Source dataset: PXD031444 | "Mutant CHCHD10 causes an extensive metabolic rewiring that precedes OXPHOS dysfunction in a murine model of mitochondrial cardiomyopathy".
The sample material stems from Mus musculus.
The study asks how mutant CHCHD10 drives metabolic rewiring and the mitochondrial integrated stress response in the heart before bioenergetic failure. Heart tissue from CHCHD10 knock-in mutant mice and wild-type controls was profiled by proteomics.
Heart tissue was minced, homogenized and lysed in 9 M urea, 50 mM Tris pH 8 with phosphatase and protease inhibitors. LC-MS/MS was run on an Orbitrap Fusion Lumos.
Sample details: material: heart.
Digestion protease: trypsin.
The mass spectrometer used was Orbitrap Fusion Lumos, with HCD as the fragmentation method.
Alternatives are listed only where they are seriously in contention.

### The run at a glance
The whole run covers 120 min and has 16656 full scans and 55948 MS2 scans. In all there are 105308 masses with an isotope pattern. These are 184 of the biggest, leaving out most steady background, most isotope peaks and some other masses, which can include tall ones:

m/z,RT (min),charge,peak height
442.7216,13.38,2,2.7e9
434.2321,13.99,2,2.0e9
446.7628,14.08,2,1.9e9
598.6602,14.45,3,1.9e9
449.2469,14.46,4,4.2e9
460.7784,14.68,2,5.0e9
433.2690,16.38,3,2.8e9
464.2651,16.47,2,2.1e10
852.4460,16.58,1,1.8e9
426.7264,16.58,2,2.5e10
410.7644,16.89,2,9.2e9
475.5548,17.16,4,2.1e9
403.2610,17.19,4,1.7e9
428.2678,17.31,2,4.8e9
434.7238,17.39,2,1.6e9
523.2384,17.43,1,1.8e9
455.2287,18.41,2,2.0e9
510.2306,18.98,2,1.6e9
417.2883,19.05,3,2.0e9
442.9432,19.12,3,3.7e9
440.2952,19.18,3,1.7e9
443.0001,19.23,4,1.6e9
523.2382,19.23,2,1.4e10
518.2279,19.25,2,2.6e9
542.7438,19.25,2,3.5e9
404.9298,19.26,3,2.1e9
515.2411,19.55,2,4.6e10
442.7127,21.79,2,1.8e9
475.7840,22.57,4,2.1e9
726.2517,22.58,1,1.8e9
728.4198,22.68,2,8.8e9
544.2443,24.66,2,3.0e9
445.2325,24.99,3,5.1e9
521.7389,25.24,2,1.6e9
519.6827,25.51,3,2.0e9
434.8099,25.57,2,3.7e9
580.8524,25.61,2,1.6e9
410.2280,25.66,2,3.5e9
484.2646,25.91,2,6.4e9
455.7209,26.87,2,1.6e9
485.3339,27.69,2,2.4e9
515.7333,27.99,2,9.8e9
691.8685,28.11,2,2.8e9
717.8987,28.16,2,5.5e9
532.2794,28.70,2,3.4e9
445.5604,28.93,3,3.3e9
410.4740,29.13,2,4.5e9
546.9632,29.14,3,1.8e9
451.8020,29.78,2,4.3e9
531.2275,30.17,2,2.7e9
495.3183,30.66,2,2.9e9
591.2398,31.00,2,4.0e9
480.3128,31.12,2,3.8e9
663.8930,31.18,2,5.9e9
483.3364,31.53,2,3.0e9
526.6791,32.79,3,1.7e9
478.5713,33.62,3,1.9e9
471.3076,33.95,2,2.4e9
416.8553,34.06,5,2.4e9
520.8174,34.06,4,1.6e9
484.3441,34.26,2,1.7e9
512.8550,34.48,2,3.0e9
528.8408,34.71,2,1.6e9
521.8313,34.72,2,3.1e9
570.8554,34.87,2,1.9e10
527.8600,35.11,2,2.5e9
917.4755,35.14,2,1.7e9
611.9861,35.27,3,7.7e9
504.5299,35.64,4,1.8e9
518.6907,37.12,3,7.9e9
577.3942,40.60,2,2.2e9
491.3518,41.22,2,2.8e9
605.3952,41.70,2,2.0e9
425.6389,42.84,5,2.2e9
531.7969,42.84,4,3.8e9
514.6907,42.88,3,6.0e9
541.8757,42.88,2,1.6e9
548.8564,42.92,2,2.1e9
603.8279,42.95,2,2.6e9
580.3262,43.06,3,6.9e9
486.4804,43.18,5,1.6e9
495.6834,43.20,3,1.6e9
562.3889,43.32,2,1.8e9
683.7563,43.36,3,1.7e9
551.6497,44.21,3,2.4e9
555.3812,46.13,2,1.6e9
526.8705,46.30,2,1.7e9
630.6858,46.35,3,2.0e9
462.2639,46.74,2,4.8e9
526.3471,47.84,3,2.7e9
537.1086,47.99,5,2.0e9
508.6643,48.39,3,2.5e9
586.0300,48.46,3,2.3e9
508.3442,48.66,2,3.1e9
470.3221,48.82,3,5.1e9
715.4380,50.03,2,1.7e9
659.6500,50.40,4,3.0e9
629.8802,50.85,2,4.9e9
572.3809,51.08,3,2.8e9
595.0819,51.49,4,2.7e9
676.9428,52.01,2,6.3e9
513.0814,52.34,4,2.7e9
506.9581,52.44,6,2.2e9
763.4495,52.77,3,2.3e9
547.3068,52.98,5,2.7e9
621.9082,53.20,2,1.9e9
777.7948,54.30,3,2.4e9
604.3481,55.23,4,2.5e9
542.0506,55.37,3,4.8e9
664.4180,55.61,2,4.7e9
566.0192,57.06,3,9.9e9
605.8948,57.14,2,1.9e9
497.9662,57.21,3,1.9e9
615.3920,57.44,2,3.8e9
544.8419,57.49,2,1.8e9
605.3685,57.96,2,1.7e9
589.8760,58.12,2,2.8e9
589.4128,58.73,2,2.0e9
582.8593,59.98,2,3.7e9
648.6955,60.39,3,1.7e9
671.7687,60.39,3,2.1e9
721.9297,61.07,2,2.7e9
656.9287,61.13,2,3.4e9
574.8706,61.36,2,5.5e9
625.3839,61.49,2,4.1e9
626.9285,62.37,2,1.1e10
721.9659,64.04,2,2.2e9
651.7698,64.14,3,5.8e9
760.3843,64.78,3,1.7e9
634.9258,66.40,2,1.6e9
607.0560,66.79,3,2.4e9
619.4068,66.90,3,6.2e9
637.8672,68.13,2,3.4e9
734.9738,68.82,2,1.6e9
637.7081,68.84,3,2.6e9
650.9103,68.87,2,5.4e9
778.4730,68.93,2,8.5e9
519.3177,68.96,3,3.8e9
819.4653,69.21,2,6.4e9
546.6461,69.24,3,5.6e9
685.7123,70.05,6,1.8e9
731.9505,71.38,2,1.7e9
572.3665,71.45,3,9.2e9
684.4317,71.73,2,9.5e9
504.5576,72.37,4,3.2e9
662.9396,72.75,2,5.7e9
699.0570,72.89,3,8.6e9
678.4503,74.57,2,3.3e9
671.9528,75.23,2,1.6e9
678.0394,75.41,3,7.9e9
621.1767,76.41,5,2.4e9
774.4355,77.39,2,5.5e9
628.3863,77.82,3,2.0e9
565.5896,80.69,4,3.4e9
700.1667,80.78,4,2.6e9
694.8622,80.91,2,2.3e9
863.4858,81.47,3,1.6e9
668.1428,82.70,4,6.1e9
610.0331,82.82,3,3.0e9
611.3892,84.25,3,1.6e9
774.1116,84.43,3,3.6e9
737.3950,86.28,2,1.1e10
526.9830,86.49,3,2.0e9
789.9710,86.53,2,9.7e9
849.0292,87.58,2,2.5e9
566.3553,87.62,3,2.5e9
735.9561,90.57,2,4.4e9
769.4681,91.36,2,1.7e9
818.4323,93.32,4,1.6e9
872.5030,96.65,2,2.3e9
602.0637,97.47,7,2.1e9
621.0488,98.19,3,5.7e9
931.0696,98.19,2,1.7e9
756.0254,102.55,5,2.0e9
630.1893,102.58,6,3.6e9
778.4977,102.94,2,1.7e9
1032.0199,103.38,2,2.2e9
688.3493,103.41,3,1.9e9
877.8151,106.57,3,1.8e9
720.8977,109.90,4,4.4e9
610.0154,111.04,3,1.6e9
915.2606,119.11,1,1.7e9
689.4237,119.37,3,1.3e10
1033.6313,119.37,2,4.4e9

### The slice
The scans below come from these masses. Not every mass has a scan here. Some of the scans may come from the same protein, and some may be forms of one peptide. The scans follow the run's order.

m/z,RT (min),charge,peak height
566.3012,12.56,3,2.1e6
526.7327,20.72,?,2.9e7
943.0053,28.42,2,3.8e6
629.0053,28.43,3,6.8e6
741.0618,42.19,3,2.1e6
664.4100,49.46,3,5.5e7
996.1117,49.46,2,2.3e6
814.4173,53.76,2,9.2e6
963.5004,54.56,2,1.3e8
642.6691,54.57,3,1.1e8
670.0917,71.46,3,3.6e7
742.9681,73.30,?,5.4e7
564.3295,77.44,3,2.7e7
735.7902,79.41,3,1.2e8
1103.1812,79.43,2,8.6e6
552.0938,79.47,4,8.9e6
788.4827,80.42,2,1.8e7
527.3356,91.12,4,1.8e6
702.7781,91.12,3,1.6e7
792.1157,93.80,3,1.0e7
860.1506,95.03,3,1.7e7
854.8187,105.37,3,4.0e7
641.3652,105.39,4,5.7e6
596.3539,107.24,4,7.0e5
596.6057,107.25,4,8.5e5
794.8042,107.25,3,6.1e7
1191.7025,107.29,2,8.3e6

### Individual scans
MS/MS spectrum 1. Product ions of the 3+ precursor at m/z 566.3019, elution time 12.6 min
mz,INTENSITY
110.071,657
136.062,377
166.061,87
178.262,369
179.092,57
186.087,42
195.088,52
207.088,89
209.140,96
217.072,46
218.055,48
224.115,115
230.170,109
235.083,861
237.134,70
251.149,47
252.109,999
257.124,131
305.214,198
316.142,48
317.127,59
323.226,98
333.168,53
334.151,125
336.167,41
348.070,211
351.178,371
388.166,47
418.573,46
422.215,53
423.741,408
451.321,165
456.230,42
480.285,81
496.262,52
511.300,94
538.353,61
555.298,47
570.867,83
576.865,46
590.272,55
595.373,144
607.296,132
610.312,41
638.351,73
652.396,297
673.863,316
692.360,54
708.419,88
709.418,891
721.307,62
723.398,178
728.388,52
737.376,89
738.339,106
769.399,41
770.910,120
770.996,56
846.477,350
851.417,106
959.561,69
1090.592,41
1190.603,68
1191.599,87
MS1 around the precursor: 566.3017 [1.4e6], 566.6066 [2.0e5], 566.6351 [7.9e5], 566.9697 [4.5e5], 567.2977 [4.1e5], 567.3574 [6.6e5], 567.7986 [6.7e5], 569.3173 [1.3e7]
Matches:
1. NHVAGQMLHGGGSK[TMTpro] | 99%
Protein: Carnitine O-acetyltransferase (Crat, P47934)
Matched peaks: imm(H) (110.07); internal GQ (186.09); internal HG (195.09); internal HV-CO (209.14); a2 (224.12); b2-NH3 (235.08); internal HV (237.13); internal LH (251.15); b2 (252.11); internal AGQ (257.12); whole tag (305.21); internal GQM (317.13); b3-H2O (333.17); b3-NH3 (334.15); b3 (351.18); internal AGQM (388.17); b4 (422.22); y6(2+) (423.74); y1 (451.32); y7(2+) (480.29); y2 (538.35); b6-NH3 (590.27); y3 (595.37); b6 (607.30); y10(2+) (638.35); y4 (652.40); y11(2+) (673.86); y5 (709.42); b7-NH3 (721.31); y12(2+) (723.40); b7 (738.34); y6 (846.48); b8 (851.42); y7 (959.56); y8 (1090.59)

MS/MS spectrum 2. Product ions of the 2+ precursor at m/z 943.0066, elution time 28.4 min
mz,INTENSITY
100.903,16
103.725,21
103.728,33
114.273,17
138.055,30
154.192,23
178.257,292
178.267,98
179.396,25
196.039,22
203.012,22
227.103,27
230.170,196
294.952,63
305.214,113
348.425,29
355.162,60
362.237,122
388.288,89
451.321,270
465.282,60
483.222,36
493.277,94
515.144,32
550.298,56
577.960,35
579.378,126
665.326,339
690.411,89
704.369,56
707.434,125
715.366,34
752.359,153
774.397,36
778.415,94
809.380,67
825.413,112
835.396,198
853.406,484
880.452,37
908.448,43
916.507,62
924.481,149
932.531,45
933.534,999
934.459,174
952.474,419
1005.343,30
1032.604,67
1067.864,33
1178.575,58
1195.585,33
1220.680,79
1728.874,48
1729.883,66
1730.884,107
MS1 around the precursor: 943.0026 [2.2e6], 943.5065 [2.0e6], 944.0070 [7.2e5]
Matches:
1. [TMTpro]-GMGDSTVPEQQK[TMTpro] | 99%
Protein: Carnitine O-acetyltransferase (Crat, P47934)
Matched peaks: internal PE (227.10); whole tag (305.21); internal PEQ (355.16); b1 (362.24); y1 (451.32); a2 (465.28); internal PEQQ (483.22); b2 (493.28); b3 (550.30); y2 (579.38); b4 (665.33); y3-NH3 (690.41); y3 (707.43); b5 (752.36); a6 (825.41); b6-H2O (835.40); b6 (853.41); y5-NH3 (916.51); a7 (924.48); y5 (933.53); b7-H2O (934.46); b7 (952.47); y6 (1032.60); b9 (1178.58); y8 (1220.68)

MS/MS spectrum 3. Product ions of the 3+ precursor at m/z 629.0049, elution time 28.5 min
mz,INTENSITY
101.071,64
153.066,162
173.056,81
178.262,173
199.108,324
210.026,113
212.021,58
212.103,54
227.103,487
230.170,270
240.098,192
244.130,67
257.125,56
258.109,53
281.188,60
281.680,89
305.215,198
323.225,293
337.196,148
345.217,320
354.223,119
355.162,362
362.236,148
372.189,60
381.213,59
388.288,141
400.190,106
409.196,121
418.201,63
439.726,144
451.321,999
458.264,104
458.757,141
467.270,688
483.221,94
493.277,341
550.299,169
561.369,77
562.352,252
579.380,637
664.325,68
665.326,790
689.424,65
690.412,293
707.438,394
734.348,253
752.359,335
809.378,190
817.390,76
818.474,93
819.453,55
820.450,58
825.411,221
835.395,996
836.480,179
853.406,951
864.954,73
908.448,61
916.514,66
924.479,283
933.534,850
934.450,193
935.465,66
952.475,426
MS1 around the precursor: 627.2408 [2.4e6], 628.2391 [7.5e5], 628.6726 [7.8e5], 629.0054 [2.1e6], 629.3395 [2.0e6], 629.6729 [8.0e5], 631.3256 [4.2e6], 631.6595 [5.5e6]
The same neutral mass as scan 2, in a different charge state and at about the same time. Shared peaks include that scan's b4, b5, b6, b7, y1, y2, y3 and y5.
Matches:
1. [TMTpro]-GMGDSTVPEQQK[TMTpro] | 99%
Protein: Carnitine O-acetyltransferase (Crat, P47934)
Matched peaks: imm(Q) (101.07); internal GD (173.06); internal PE-CO (199.11); internal PE (227.10); internal EQ-H2O (240.10); internal QQ (257.13); internal EQ (258.11); y2-NH3(2+) (281.68); whole tag (305.22); y3(2+) (354.22); internal PEQ (355.16); b1 (362.24); y1 (451.32); y5-H2O(2+) (458.26); y5-NH3(2+) (458.76); y5(2+) (467.27); internal PEQQ (483.22); b2 (493.28); b3 (550.30); y2-H2O (561.37); y2-NH3 (562.35); y2 (579.38); b4 (665.33); y3-H2O (689.42); y3-NH3 (690.41); y3 (707.44); b5-H2O (734.35); b5 (752.36); y4-H2O (818.47); y4-NH3 (819.45); y4-NH3+i (820.45); a6 (825.41); b6-H2O (835.40); y4 (836.48); b6 (853.41); y5-NH3 (916.51); a7 (924.48); y5 (933.53); b7 (952.48)

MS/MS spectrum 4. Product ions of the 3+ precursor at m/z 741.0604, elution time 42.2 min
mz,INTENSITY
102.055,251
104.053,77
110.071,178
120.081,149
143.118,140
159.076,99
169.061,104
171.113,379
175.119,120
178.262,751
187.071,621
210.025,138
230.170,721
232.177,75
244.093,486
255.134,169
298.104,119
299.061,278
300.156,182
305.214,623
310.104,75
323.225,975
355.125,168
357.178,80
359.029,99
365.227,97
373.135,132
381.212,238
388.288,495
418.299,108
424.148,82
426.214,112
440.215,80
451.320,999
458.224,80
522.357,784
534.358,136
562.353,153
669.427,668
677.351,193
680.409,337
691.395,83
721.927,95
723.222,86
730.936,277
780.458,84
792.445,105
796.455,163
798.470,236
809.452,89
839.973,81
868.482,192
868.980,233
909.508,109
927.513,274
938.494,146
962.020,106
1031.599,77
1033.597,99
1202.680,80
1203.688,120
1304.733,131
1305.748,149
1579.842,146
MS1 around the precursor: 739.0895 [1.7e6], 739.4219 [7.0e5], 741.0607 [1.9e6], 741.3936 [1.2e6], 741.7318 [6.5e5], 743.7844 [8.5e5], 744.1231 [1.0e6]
Matches:
1. LGEGEGSMTK[TMTpro]EEFAK[TMTpro] | 99%
Protein: Sorting nexin-5 (Snx5, Q9D8U8)
Matched peaks: imm(E) (102.06); imm(M) (104.05); imm(F) (120.08); a2 (143.12); b2 (171.11); internal GEG (244.09); b3 (300.16); whole tag (305.21); b4 (357.18); internal GEGE (373.14); y1 (451.32); y2 (522.36); y3 (669.43); y6(2+) (680.41); internal K[TMTpro]EE (691.40); y7-H2O(2+) (721.93); y7(2+) (730.94); y4-H2O (780.46); internal TK[TMTpro]EE (792.45); y8(2+) (796.46); y4 (798.47); y9(2+) (839.97); y10(2+) (868.48); y10(2+)+i (868.98); y5-H2O (909.51); y5 (927.51)

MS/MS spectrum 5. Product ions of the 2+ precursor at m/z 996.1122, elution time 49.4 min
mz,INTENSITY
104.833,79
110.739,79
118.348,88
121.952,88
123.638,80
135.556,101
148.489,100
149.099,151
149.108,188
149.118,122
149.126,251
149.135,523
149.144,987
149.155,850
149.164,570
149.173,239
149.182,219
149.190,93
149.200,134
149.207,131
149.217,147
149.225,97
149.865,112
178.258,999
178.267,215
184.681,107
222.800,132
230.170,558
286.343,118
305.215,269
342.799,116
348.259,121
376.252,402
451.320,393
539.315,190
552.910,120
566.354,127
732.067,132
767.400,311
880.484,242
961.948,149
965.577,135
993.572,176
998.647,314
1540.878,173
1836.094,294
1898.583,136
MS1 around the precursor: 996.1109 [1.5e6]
Matches:
1. [TMTpro]-AYNNLIK[TMTpro]DK[TMTpro] | 99%
Protein: Carnitine O-acetyltransferase (Crat, P47934)
Matched peaks: whole tag (305.22); a1 (348.26); b1 (376.25); y1 (451.32); b2 (539.32); y2 (566.35); b4 (767.40); b5 (880.48); a6 (965.58); b6 (993.57); y3 (998.65)

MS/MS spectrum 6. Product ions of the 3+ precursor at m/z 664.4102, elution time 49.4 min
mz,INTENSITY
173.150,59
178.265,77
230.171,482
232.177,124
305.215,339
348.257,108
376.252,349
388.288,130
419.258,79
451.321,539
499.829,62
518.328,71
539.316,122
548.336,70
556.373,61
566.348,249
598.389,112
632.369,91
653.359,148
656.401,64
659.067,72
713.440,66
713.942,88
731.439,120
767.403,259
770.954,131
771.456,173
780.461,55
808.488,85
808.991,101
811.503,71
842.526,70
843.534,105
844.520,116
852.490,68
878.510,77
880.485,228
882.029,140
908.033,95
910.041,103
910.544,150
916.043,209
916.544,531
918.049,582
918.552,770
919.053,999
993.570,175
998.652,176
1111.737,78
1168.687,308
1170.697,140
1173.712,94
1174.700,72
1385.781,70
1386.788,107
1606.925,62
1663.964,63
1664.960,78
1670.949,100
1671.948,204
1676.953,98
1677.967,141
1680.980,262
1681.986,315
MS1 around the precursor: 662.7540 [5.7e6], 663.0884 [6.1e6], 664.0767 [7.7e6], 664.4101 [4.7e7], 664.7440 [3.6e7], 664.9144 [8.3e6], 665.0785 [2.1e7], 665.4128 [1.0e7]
Same neutral mass as scan 5, in a different charge state and at about the same time. The peaks in common include scan 5's b1, b2, b4, b5, b6, y1, y2 and y3.
Matches:
1. [TMTpro]-AYNNLIK[TMTpro]DK[TMTpro] | 99%
Protein: Carnitine O-acetyltransferase (Crat, P47934)
Matched peaks: whole tag (305.22); a1 (348.26); b1 (376.25); y1 (451.32); y3(2+) (499.83); b2 (539.32); y2-H2O (548.34); y4(2+) (556.37); y2 (566.35); b3 (653.36); b7(2+) (713.44); b7(2+)+i (713.94); b4 (767.40); b8(2+) (770.95); b8(2+)+i (771.46); y8(2+) (808.49); y8(2+)+i (808.99); a5 (852.49); b5 (880.49); b6 (993.57); y3 (998.65); y4 (1111.74)

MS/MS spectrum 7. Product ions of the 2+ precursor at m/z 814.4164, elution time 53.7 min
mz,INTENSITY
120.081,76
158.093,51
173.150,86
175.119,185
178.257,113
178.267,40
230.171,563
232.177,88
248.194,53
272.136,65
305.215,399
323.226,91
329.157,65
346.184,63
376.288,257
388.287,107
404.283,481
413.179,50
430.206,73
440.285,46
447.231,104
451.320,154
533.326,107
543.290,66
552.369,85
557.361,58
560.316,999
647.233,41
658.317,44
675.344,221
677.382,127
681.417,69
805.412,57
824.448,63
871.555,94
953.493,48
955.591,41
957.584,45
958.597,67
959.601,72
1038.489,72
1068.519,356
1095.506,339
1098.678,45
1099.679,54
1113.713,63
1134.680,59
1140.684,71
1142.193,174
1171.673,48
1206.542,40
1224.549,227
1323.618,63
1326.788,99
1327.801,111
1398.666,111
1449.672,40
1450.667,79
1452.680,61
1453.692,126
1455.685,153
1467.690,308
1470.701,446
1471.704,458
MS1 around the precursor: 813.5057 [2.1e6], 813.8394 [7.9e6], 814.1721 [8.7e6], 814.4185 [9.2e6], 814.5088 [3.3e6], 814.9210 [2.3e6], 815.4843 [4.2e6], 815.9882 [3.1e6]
Matches:
1. [TMTpro]-VEGSFEDLTGNR | 99%
Protein: Mannose-binding protein C (Mbl2, P41317)
Matched peaks: imm(F) (120.08); y1-NH3 (158.09); y1 (175.12); y2-NH3 (272.14); whole tag (305.22); y3-NH3 (329.16); y3 (346.18); a1 (376.29); b1 (404.28); y4-NH3 (430.21); y4 (447.23); b2 (533.33); y5-NH3 (543.29); y5 (560.32); y6-NH3 (658.32); y6 (675.34); b4 (677.38); prec-H2O(2+) (805.41); b5 (824.45); b6 (953.49); y9 (1038.49); b7 (1068.52); y10 (1095.51); y11-H2O (1206.54); y11 (1224.55)

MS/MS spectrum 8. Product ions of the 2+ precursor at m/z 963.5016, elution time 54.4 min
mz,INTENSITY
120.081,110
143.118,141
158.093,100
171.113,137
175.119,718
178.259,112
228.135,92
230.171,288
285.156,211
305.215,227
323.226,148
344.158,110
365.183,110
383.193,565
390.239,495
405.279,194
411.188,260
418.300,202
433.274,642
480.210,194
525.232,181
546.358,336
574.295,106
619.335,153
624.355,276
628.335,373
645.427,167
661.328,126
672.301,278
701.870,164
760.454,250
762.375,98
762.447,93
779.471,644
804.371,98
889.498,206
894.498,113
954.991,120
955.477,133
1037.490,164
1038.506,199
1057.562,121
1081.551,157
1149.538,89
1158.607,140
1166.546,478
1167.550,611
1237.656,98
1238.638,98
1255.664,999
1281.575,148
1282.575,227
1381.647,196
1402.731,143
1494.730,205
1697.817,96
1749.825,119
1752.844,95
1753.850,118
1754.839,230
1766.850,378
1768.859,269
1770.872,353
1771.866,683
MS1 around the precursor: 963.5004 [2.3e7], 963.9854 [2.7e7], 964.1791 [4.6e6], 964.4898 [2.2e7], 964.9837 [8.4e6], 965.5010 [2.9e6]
Matches:
1. [TMTpro]-QLVDEFQTSGGVGER | 99%
Protein: Carnitine O-acetyltransferase (Crat, P47934)
Matched peaks: imm(F) (120.08); y1-NH3 (158.09); y1 (175.12); whole tag (305.22); y3-NH3 (344.16); a1 (405.28); b1 (433.27); b2 (546.36); y6 (574.30); b3 (645.43); y7 (661.33); b4 (760.45); y8 (762.38); b5 (889.50); prec-NH3(2+) (954.99); y11 (1166.55); y11+i (1167.55); y12 (1281.58); y12+i (1282.58)

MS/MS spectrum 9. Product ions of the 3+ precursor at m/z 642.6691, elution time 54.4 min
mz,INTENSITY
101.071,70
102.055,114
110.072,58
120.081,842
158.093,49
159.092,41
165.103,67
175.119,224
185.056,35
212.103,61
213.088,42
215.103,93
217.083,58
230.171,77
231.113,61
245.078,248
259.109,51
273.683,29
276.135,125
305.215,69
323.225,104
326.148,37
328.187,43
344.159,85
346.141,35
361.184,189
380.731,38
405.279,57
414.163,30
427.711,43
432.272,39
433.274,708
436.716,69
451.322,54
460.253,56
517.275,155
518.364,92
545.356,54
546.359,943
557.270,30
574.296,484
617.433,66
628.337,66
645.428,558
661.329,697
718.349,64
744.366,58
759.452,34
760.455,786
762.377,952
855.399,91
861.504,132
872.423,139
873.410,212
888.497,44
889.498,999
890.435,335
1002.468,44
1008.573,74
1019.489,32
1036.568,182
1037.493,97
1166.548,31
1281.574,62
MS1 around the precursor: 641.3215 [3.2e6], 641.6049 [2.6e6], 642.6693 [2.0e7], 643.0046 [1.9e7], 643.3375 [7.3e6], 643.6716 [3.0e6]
Same neutral mass as scan 8, in a different charge state and at about the same time. Recurring here: scan 8's b4, b5, y1, y6, y7, y8, y11 and y12.
Matches:
1. [TMTpro]-QLVDEFQTSGGVGER | 99%
Protein: Carnitine O-acetyltransferase (Crat, P47934)
Matched peaks: imm(Q) (101.07); imm(E) (102.06); imm(F) (120.08); y1-NH3 (158.09); y1 (175.12); internal VD (215.10); internal DE-CO (217.08); internal DE (245.08); internal FQ (276.14); whole tag (305.22); internal LVD (328.19); y3-NH3 (344.16); y3 (361.18); a1 (405.28); b1 (433.27); y9-H2O(2+) (436.72); y4 (460.25); y5 (517.28); a2 (518.36); b2 (546.36); y6-NH3 (557.27); y6 (574.30); a3 (617.43); b3 (645.43); y7 (661.33); y8-H2O (744.37); b4 (760.46); y8 (762.38); a5 (861.50); y9-H2O (872.42); y9-NH3 (873.41); b5 (889.50); y9 (890.44); a6 (1008.57); y10-H2O (1019.49); b6 (1036.57); y11 (1166.55); y12 (1281.57)

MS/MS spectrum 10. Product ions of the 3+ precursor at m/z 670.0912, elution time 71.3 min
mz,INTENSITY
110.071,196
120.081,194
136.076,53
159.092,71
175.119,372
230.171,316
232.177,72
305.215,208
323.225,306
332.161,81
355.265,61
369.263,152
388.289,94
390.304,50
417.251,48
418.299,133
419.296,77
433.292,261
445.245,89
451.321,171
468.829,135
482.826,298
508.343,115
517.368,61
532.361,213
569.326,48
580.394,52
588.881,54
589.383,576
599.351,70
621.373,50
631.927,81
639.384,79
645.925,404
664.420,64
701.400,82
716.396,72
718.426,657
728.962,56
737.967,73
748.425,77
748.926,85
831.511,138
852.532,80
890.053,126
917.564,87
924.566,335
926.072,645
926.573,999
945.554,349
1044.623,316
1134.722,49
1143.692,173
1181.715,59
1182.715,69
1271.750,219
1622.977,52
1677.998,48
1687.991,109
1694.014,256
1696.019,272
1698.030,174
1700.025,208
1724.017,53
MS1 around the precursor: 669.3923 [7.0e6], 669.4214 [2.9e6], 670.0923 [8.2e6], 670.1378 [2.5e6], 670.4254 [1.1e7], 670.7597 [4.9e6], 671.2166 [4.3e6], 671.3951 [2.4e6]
Matches:
1. [TMTpro]-K[TMTpro]QVVNIPSFIVR | 99%
Protein: Small ribosomal subunit protein uS4 (Rps9, Q6ZWN5)
Matched peaks: imm(F) (120.08); y1 (175.12); whole tag (305.22); internal PSF (332.16); b1(2+) (369.26); b2(2+) (433.29); internal IPSF (445.25); b3(2+) (482.83); b4(2+) (532.36); b5(2+) (589.38); y5 (621.37); b6(2+) (645.93); prec-NH3(3+) (664.42); y6-NH3 (701.40); y6 (718.43); b8-H2O(2+) (728.96); b8(2+) (737.97); y7 (831.51); y8 (945.55); y9 (1044.62); y10 (1143.69); y11 (1271.75)

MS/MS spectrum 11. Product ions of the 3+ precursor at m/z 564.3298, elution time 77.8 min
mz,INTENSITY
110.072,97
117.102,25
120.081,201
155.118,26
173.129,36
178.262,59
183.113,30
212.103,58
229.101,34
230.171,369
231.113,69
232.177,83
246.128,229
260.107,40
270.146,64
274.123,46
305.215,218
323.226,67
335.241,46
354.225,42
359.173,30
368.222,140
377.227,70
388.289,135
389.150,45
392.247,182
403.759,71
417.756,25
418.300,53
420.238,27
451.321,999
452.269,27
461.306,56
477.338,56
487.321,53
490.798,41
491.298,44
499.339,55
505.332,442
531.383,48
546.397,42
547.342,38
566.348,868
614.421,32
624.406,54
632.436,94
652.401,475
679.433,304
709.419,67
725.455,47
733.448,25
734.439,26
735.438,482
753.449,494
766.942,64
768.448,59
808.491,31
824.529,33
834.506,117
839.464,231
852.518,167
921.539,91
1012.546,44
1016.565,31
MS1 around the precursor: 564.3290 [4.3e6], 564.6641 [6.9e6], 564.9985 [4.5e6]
Matches:
1. [TMTpro]-SIFTVC[Carbamidomethyl]LDK[TMTpro] | 99%
Protein: Carnitine O-acetyltransferase (Crat, P47934)
Matched peaks: imm(F) (120.08); internal C[Carbamidomethyl]L-CO (246.13); internal VC[Carbamidomethyl] (260.11); internal C[Carbamidomethyl]L (274.12); whole tag (305.22); internal C[Carbamidomethyl]LD (389.15); b1 (392.25); y4(2+) (420.24); y1 (451.32); a2 (477.34); b2-H2O (487.32); b2 (505.33); y2 (566.35); a3 (624.41); b3 (652.40); y3 (679.43); a4 (725.46); b4-H2O (735.44); b4 (753.45); b5-H2O (834.51); y4 (839.46); b5 (852.52); b6 (1012.55)

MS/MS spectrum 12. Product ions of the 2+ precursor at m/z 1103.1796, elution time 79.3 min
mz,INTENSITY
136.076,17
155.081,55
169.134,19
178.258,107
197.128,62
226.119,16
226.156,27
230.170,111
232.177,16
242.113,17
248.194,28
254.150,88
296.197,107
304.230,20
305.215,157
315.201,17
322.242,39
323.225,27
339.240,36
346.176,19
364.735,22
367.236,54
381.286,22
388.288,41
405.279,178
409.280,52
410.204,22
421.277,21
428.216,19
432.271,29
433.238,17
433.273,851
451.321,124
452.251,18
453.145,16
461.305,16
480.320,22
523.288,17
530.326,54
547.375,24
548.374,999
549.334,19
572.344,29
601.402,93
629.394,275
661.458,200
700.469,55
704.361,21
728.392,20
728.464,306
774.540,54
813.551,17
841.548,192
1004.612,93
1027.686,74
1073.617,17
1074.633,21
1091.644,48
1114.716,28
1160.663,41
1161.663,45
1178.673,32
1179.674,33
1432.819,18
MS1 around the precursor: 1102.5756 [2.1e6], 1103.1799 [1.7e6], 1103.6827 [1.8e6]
Matches:
1. [TMTpro]-QPVVIYSSPGVILPK[TMTpro] | 99%
Protein: Carnitine O-acetyltransferase (Crat, P47934)
Matched peaks: imm(Y) (136.08); internal PG (155.08); internal PV-CO (169.13); internal PV (197.13); internal SPG (242.11); internal PGV (254.15); internal PVV (296.20); whole tag (305.22); internal PGVI (367.24); a1 (405.28); internal PVVI (409.28); b1 (433.27); y1 (451.32); internal PGVIL (480.32); b2 (530.33); y2 (548.37); internal PVVIY (572.34); a3 (601.40); b3 (629.39); y3 (661.46); a4 (700.47); b4 (728.46); y4 (774.54); a5 (813.55); b5 (841.55); b6 (1004.61); y7 (1027.69); b7 (1091.64); y8 (1114.72); b8-H2O (1160.66); b8-H2O+i (1161.66); b8 (1178.67); b8+i (1179.67)

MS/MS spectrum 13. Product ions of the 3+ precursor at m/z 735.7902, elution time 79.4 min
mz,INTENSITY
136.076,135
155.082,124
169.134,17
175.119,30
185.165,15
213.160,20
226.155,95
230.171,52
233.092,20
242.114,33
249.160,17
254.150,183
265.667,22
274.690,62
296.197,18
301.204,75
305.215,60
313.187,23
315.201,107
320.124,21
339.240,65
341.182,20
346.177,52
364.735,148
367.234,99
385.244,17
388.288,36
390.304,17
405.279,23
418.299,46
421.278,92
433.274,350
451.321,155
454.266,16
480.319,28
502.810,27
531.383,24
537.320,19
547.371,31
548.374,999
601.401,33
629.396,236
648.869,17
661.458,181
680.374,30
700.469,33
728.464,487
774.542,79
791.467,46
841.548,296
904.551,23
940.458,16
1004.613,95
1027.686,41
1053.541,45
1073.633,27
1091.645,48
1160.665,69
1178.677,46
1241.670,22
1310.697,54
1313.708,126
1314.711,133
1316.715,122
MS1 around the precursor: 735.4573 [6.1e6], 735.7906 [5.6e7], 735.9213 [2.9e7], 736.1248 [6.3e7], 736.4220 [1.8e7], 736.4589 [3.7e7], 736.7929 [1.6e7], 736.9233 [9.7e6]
Same neutral mass as scan 12, at another charge and at about the same time. The peaks in common include that scan's b6, b7, b8, y1, y2, y3, y4 and y7.
Matches:
1. [TMTpro]-QPVVIYSSPGVILPK[TMTpro] | 99%
Protein: Carnitine O-acetyltransferase (Crat, P47934)
Matched peaks: imm(Y) (136.08); internal PG (155.08); internal VI-CO (185.17); internal VI (213.16); internal SPG (242.11); internal PGV (254.15); y2(2+) (274.69); internal PVV (296.20); whole tag (305.22); internal SPGV (341.18); internal PGVI (367.23); a1 (405.28); b1 (433.27); y1 (451.32); internal PGVIL (480.32); y2 (548.37); a3 (601.40); b3 (629.40); y3 (661.46); a4 (700.47); b4 (728.46); y4 (774.54); b5 (841.55); b6 (1004.61); y7 (1027.69); b7-H2O (1073.63); b7 (1091.65); b8-H2O (1160.67); b8 (1178.68)

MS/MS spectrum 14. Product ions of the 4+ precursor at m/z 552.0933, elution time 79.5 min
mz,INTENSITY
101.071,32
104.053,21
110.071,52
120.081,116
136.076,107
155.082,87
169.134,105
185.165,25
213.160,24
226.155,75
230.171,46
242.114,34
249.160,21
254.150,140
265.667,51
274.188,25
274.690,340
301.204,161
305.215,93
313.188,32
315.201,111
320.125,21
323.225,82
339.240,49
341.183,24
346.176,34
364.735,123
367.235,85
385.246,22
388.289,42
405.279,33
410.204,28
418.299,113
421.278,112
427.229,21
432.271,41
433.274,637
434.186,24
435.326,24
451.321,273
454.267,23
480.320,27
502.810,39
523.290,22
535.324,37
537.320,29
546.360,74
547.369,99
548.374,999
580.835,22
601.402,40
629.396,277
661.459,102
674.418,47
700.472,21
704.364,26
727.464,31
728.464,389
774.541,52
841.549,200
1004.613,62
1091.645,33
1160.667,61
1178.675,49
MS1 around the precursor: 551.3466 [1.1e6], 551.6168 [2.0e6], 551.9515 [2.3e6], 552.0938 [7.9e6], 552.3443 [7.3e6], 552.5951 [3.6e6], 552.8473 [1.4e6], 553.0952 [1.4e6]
Same neutral mass as scan 12, at another charge and at about the same time. Recurring here: scan 12's b5, b6, b7, b8, y1, y2, y3 and y4.
Matches:
1. [TMTpro]-QPVVIYSSPGVILPK[TMTpro] | 99%
Protein: Carnitine O-acetyltransferase (Crat, P47934)
Matched peaks: imm(Q) (101.07); imm(Y) (136.08); internal PG (155.08); internal VI-CO (185.17); internal VI (213.16); internal SPG (242.11); internal PGV (254.15); y2(2+) (274.69); whole tag (305.22); internal SPGV (341.18); internal PGVI (367.24); a1 (405.28); b1 (433.27); y1 (451.32); internal PGVIL (480.32); y2 (548.37); a3 (601.40); b3 (629.40); y3 (661.46); a4 (700.47); b4 (728.46); y4 (774.54); b5 (841.55); b6 (1004.61); b7 (1091.65); b8-H2O (1160.67); b8 (1178.68)

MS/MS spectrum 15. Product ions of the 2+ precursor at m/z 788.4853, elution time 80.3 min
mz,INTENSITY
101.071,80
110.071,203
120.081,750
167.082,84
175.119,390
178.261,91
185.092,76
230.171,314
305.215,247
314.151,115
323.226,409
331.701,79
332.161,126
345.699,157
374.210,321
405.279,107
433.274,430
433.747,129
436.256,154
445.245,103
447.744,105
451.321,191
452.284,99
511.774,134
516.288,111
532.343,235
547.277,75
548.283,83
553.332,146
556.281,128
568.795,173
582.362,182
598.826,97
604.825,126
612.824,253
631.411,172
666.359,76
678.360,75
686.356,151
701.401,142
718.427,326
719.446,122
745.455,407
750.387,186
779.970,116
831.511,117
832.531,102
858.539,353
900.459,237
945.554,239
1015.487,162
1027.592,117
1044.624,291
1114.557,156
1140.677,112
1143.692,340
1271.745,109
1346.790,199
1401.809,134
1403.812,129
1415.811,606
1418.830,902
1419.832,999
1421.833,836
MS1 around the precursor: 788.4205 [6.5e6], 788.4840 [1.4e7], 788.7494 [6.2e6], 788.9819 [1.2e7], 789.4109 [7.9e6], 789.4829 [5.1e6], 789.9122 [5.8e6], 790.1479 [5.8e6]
Compared with scan 10, this peptide measures about 432.30 Da lighter. The peaks in common include scan 10's y1, y6, y7, y8, y9 and y10.
Matches:
1. [TMTpro]-QVVNIPSFIVR | 99%
Protein: Small ribosomal subunit protein uS4 (Rps9, Q6ZWN5)
Matched peaks: imm(Q) (101.07); imm(F) (120.08); y1 (175.12); whole tag (305.22); internal PSF-H2O (314.15); internal PSF (332.16); a1 (405.28); b1 (433.27); internal IPSF (445.25); b2 (532.34); b3 (631.41); y6-NH3 (701.40); y6 (718.43); b4 (745.46); prec-NH3(2+) (779.97); y7 (831.51); b5 (858.54); y8 (945.55); y9-NH3 (1027.59); y9 (1044.62); y10 (1143.69)

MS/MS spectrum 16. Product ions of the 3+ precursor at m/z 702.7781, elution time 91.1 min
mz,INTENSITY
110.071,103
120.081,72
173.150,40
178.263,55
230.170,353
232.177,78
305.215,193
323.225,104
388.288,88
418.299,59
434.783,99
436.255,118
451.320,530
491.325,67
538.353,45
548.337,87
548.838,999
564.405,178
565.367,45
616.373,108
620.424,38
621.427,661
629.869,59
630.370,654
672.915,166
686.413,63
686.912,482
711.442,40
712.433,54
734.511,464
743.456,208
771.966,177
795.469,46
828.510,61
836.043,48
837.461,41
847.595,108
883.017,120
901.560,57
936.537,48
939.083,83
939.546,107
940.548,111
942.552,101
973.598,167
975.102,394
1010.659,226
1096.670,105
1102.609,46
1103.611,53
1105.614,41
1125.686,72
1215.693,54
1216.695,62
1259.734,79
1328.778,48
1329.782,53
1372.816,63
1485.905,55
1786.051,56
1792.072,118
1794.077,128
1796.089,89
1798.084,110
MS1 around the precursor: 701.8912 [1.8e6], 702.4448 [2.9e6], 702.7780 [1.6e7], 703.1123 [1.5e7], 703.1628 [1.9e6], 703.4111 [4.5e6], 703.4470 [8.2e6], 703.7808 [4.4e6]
Matches:
1. [TMTpro]-MK[TMTpro]LDYILGLK[TMTpro] | 99%
Protein: Small ribosomal subunit protein uS4 (Rps9, Q6ZWN5)
Matched peaks: whole tag (305.22); b2(2+) (434.78); b1 (436.26); y1 (451.32); b3(2+) (491.33); b4(2+) (548.84); y2 (564.41); y3 (621.43); b5(2+) (630.37); b6(2+) (686.91); y4 (734.51); b7(2+) (743.46); b8(2+) (771.97); b9(2+) (828.51); y9(2+) (836.04); y5 (847.60); y6 (1010.66); b4 (1096.67); y7 (1125.69); b5 (1259.73); b6 (1372.82); b7 (1485.91)

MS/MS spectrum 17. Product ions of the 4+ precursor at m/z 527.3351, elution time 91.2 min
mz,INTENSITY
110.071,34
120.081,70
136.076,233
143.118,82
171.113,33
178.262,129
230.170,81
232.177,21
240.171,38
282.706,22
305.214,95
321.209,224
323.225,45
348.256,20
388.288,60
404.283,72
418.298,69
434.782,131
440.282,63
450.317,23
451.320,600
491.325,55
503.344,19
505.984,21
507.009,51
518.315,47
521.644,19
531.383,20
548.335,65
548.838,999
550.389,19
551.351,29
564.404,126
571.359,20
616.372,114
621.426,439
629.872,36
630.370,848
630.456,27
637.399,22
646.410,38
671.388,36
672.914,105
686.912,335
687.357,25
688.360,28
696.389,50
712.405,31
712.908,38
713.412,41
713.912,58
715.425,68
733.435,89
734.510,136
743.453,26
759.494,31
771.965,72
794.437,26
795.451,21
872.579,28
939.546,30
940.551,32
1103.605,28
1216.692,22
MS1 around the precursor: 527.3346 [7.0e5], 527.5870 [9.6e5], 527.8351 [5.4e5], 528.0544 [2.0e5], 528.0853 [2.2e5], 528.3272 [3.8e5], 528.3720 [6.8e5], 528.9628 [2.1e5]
Same neutral mass as scan 16, in a different charge state and at about the same time. Recurring here: scan 16's b5(2+), b6(2+), b7(2+), b8(2+), y1, y2, y3 and y4.
Matches:
1. [TMTpro]-MK[TMTpro]LDYILGLK[TMTpro] | 99%
Protein: Small ribosomal subunit protein uS4 (Rps9, Q6ZWN5)
Matched peaks: imm(Y) (136.08); internal LG-CO (143.12); internal LG (171.11); y2(2+) (282.71); whole tag (305.21); b2(2+) (434.78); y1 (451.32); b3(2+) (491.33); b4(2+) (548.84); y2 (564.40); y3 (621.43); b5(2+) (630.37); b6(2+) (686.91); y4 (734.51); b7(2+) (743.45); b8(2+) (771.97)

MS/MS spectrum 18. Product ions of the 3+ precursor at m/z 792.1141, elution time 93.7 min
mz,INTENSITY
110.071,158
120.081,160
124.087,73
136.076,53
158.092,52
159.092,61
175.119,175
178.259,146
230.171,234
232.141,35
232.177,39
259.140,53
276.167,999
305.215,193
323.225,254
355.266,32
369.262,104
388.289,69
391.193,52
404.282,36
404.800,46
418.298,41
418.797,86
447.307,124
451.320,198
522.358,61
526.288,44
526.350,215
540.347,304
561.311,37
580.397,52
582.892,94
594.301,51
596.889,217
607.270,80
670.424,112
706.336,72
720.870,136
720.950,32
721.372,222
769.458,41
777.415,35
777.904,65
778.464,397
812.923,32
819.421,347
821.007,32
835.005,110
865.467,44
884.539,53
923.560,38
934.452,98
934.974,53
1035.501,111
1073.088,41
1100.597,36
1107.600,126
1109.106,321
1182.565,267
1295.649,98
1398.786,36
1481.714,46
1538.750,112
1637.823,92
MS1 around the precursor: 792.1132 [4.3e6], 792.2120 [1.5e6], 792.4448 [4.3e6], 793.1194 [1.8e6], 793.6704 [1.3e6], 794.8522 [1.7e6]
Matches:
1. [TMTpro]-K[TMTpro]VGWIFTDLVSEDTR | 99%
Protein: Nuclear protein localization protein 4 homolog (Nploc4, P60670)
Matched peaks: imm(F) (120.08); y1-NH3 (158.09); imm(W) (159.09); y1 (175.12); y2-NH3 (259.14); y2 (276.17); whole tag (305.22); b1(2+) (369.26); y3 (391.19); b2(2+) (418.80); b3(2+) (447.31); b4(2+) (540.35); b5(2+) (596.89); y5 (607.27); b6(2+) (670.42); y6 (706.34); b7(2+) (720.95); b8-H2O(2+) (769.46); b8(2+) (778.46); y7 (819.42); b9(2+) (835.01); b10(2+) (884.54); y8 (934.45); y9 (1035.50); y10 (1182.57); y11 (1295.65); y13 (1538.75); y14 (1637.82)

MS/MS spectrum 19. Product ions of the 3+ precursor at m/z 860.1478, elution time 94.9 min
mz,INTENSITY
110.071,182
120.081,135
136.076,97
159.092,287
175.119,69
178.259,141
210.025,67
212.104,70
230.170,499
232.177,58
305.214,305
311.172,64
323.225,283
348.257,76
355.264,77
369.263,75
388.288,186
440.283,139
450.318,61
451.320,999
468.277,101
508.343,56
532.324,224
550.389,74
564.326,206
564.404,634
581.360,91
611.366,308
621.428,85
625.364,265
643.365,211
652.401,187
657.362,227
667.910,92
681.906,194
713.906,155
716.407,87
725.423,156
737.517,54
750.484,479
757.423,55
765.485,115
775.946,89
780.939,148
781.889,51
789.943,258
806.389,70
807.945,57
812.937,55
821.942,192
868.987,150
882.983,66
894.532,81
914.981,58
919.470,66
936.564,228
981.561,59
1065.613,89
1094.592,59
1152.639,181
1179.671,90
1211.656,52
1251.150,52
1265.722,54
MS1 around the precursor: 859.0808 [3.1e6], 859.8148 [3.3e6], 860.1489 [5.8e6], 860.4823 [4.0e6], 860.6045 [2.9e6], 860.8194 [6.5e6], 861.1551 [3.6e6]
Matches:
1. [TMTpro]-K[TMTpro]M[Oxidation]ENWLSEWWLK[TMTpro] | 99%
Protein: Carnitine O-acetyltransferase (Crat, P47934)
Matched peaks: imm(W) (159.09); whole tag (305.21); b1(2+) (369.26); y1 (451.32); b4(2+) (564.33); y2 (564.40); b5(2+) (657.36); b6(2+) (713.91); b1 (737.52); y3 (750.48); b7(2+) (757.42); b8-H2O(2+) (812.94); b8(2+) (821.94); b9(2+) (914.98); y4 (936.56); y5 (1065.61); y6 (1152.64); y7 (1265.72)

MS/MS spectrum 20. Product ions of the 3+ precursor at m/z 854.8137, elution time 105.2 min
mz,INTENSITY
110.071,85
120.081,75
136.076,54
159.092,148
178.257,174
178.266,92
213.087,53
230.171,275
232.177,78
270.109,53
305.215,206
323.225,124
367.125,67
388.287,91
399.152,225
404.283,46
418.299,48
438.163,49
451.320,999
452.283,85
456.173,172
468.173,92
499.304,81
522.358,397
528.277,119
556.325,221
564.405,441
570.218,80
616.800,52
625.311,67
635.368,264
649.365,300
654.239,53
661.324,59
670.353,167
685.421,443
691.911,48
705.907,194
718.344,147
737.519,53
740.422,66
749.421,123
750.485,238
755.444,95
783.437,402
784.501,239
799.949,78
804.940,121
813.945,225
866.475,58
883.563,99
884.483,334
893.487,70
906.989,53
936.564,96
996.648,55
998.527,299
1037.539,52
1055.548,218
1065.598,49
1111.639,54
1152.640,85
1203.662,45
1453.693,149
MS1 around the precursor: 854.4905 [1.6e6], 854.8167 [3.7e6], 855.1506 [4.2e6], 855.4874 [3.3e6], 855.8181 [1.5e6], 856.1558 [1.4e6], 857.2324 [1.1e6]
Compared with scan 19, the neutral mass is about 16.00 Da lighter. The peaks in common include scan 19's b1, y1, y2, y3, y4, y5 and y6. Moved by the same mass, divided by the ion's charge: scan 19's b4(2+) to 556.33, b5(2+) to 649.37, b6(2+) to 705.91, b7(2+) to 749.42, b8(2+) to 813.95.
Matches:
1. [TMTpro]-K[TMTpro]MENWLSEWWLK[TMTpro] | 90%
Protein: Carnitine O-acetyltransferase (Crat, P47934)
Matched peaks: imm(W) (159.09); whole tag (305.22); y1 (451.32); b3(2+) (499.30); b4(2+) (556.33); y2 (564.41); b5(2+) (649.37); b6(2+) (705.91); b1 (737.52); b7-H2O(2+) (740.42); b7(2+) (749.42); y3 (750.49); b8-H2O(2+) (804.94); b8(2+) (813.95); b9(2+) (906.99); y4 (936.56); y5 (1065.60); b4 (1111.64); y6 (1152.64)

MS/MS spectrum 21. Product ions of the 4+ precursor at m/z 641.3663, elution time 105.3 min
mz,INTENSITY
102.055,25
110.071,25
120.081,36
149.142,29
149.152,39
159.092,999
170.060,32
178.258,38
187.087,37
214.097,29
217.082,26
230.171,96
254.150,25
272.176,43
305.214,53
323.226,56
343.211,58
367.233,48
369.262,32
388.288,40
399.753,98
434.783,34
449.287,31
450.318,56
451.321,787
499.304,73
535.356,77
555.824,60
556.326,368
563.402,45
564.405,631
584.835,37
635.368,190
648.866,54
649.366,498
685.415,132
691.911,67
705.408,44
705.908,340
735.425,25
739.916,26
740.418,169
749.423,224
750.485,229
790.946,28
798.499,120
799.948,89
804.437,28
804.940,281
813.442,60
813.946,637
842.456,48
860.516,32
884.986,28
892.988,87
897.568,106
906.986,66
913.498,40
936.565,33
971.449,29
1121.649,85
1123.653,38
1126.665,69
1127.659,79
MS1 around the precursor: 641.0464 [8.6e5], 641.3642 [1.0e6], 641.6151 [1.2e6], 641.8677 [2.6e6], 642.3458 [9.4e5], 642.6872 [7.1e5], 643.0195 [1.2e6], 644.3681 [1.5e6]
The same neutral mass as scan 20, in a different charge state and at about the same time. Shared peaks include scan 20's b6(2+), b7(2+), b8(2+), b9(2+), y1, y2, y3 and y4.
Matches:
1. [TMTpro]-K[TMTpro]MENWLSEWWLK[TMTpro] | 99%
Protein: Carnitine O-acetyltransferase (Crat, P47934)
Matched peaks: imm(E) (102.06); imm(W) (159.09); internal SE (217.08); whole tag (305.21); y3-NH3(2+) (367.23); b1(2+) (369.26); b2(2+) (434.78); y1 (451.32); b3(2+) (499.30); b4(2+) (556.33); y2 (564.41); b5(2+) (649.37); b6(2+) (705.91); b7-H2O(2+) (740.42); b7(2+) (749.42); y3 (750.49); b8-H2O(2+) (804.94); b8(2+) (813.95); b9(2+) (906.99); y4 (936.57)

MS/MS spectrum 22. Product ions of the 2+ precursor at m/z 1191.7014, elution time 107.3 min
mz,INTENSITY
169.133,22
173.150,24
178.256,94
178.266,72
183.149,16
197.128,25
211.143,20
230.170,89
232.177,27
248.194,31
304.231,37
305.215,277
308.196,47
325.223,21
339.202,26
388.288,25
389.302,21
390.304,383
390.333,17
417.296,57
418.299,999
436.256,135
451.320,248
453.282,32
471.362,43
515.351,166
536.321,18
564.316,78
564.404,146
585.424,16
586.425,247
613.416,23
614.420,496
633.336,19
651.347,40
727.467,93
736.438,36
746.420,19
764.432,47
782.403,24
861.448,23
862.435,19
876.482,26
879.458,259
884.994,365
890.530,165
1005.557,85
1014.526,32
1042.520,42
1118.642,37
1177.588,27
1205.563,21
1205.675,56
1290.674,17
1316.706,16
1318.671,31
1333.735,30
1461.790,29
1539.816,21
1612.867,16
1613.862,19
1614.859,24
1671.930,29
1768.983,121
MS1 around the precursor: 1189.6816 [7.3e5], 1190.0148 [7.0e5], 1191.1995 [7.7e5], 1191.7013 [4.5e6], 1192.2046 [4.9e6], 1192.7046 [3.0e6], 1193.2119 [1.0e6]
Matches:
1. [TMTpro]-LPVPPLQQSLDYYLK[TMTpro] | 99%
Protein: Carnitine O-acetyltransferase (Crat, P47934)
Matched peaks: internal PV-CO (169.13); internal PL-CO (183.15); internal PV (197.13); internal PL (211.14); whole tag (305.22); internal PPL (308.20); internal PLQ (339.20); a1 (390.30); b1 (418.30); internal PPLQ (436.26); y1 (451.32); b2 (515.35); internal PPLQQ (564.32); y2 (564.40); a3 (586.43); b3 (614.42); internal PPLQQS (651.35); y3 (727.47); y12-NH3(2+) (876.48); y12(2+) (884.99); y4 (890.53); y5 (1005.56); y6 (1118.64); y7 (1205.68); y8-NH3 (1316.71); y8 (1333.74); y9 (1461.79); y11 (1671.93); y12 (1768.98)

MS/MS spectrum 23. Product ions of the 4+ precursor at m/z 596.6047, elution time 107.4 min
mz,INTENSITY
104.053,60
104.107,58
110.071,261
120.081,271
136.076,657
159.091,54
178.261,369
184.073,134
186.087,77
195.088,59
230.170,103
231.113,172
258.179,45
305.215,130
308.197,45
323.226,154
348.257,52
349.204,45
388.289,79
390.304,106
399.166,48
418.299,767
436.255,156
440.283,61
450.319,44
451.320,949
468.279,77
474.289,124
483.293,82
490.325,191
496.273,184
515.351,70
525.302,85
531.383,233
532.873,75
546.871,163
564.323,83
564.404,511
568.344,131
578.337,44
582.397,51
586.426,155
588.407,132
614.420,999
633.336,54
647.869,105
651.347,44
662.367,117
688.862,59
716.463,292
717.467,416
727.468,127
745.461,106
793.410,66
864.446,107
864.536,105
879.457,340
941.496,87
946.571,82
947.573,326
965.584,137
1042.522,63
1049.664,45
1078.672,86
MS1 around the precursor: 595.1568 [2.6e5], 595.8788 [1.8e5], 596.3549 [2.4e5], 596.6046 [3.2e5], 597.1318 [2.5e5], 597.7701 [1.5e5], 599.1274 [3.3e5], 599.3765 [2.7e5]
Matches:
1. [TMTpro]-LPVPPLQQSLDYYLK[TMTpro] via the M+1 peak | 98%
Protein: Carnitine O-acetyltransferase (Crat, P47934)
Matched peaks: imm(Y) (136.08); whole tag (305.22); internal PPL (308.20); a1 (390.30); b1 (418.30); internal PPLQ (436.26); y1 (451.32); b2 (515.35); y2 (564.40); a3 (586.43); b3 (614.42); internal PPLQQS (651.35); y3 (727.47); b7 (1049.66)

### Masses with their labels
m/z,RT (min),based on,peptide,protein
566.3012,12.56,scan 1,NHVAGQMLHGGGSK[TMTpro],Crat
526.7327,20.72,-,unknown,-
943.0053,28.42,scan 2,[TMTpro]-GMGDSTVPEQQK[TMTpro],Crat
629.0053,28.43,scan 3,[TMTpro]-GMGDSTVPEQQK[TMTpro],Crat
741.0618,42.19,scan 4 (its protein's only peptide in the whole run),LGEGEGSMTK[TMTpro]EEFAK[TMTpro],Snx5 (rests on one peptide)
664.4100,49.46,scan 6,[TMTpro]-AYNNLIK[TMTpro]DK[TMTpro],Crat
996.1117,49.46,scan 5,[TMTpro]-AYNNLIK[TMTpro]DK[TMTpro],Crat
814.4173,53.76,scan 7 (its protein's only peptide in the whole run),[TMTpro]-VEGSFEDLTGNR,Mbl2 (rests on one peptide)
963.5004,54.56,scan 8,[TMTpro]-QLVDEFQTSGGVGER,Crat
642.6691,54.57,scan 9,[TMTpro]-QLVDEFQTSGGVGER,Crat
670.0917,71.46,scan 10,[TMTpro]-K[TMTpro]QVVNIPSFIVR,Rps9
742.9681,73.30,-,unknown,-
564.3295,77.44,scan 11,[TMTpro]-SIFTVC[Carbamidomethyl]LDK[TMTpro],Crat
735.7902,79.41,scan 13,[TMTpro]-QPVVIYSSPGVILPK[TMTpro],Crat
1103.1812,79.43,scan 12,[TMTpro]-QPVVIYSSPGVILPK[TMTpro],Crat
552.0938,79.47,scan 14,[TMTpro]-QPVVIYSSPGVILPK[TMTpro],Crat
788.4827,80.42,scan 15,[TMTpro]-QVVNIPSFIVR,Rps9
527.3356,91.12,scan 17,[TMTpro]-MK[TMTpro]LDYILGLK[TMTpro],Rps9
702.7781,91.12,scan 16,[TMTpro]-MK[TMTpro]LDYILGLK[TMTpro],Rps9
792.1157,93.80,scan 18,[TMTpro]-K[TMTpro]VGWIFTDLVSEDTR,Nploc4
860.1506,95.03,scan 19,[TMTpro]-K[TMTpro]M[Oxidation]ENWLSEWWLK[TMTpro],Crat
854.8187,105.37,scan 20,[TMTpro]-K[TMTpro]MENWLSEWWLK[TMTpro],Crat
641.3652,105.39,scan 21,[TMTpro]-K[TMTpro]MENWLSEWWLK[TMTpro],Crat
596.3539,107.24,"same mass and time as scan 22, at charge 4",[TMTpro]-LPVPPLQQSLDYYLK[TMTpro],Crat
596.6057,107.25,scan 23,[TMTpro]-LPVPPLQQSLDYYLK[TMTpro] via the M+1 peak,Crat
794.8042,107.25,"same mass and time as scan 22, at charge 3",[TMTpro]-LPVPPLQQSLDYYLK[TMTpro],Crat
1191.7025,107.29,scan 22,[TMTpro]-LPVPPLQQSLDYYLK[TMTpro],Crat

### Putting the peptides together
- Scans 1, 2, 3, 5, 6, 8, 9, 11, 12, 13, 14, 19, 20, 21, 22 and 23: 8 peptides of Carnitine O-acetyltransferase (Crat, P47934). These scans cover residues 38-52, 68-82, 93-104, 112-126, 262-270, 282-290, 302-315 and 481-492 of its 626 residues.
- Scans 10, 15, 16 and 17: 3 peptides of Small ribosomal subunit protein uS4 (Rps9, Q6ZWN5). These scans cover residues 92-101 and 139-150 of its 194 residues.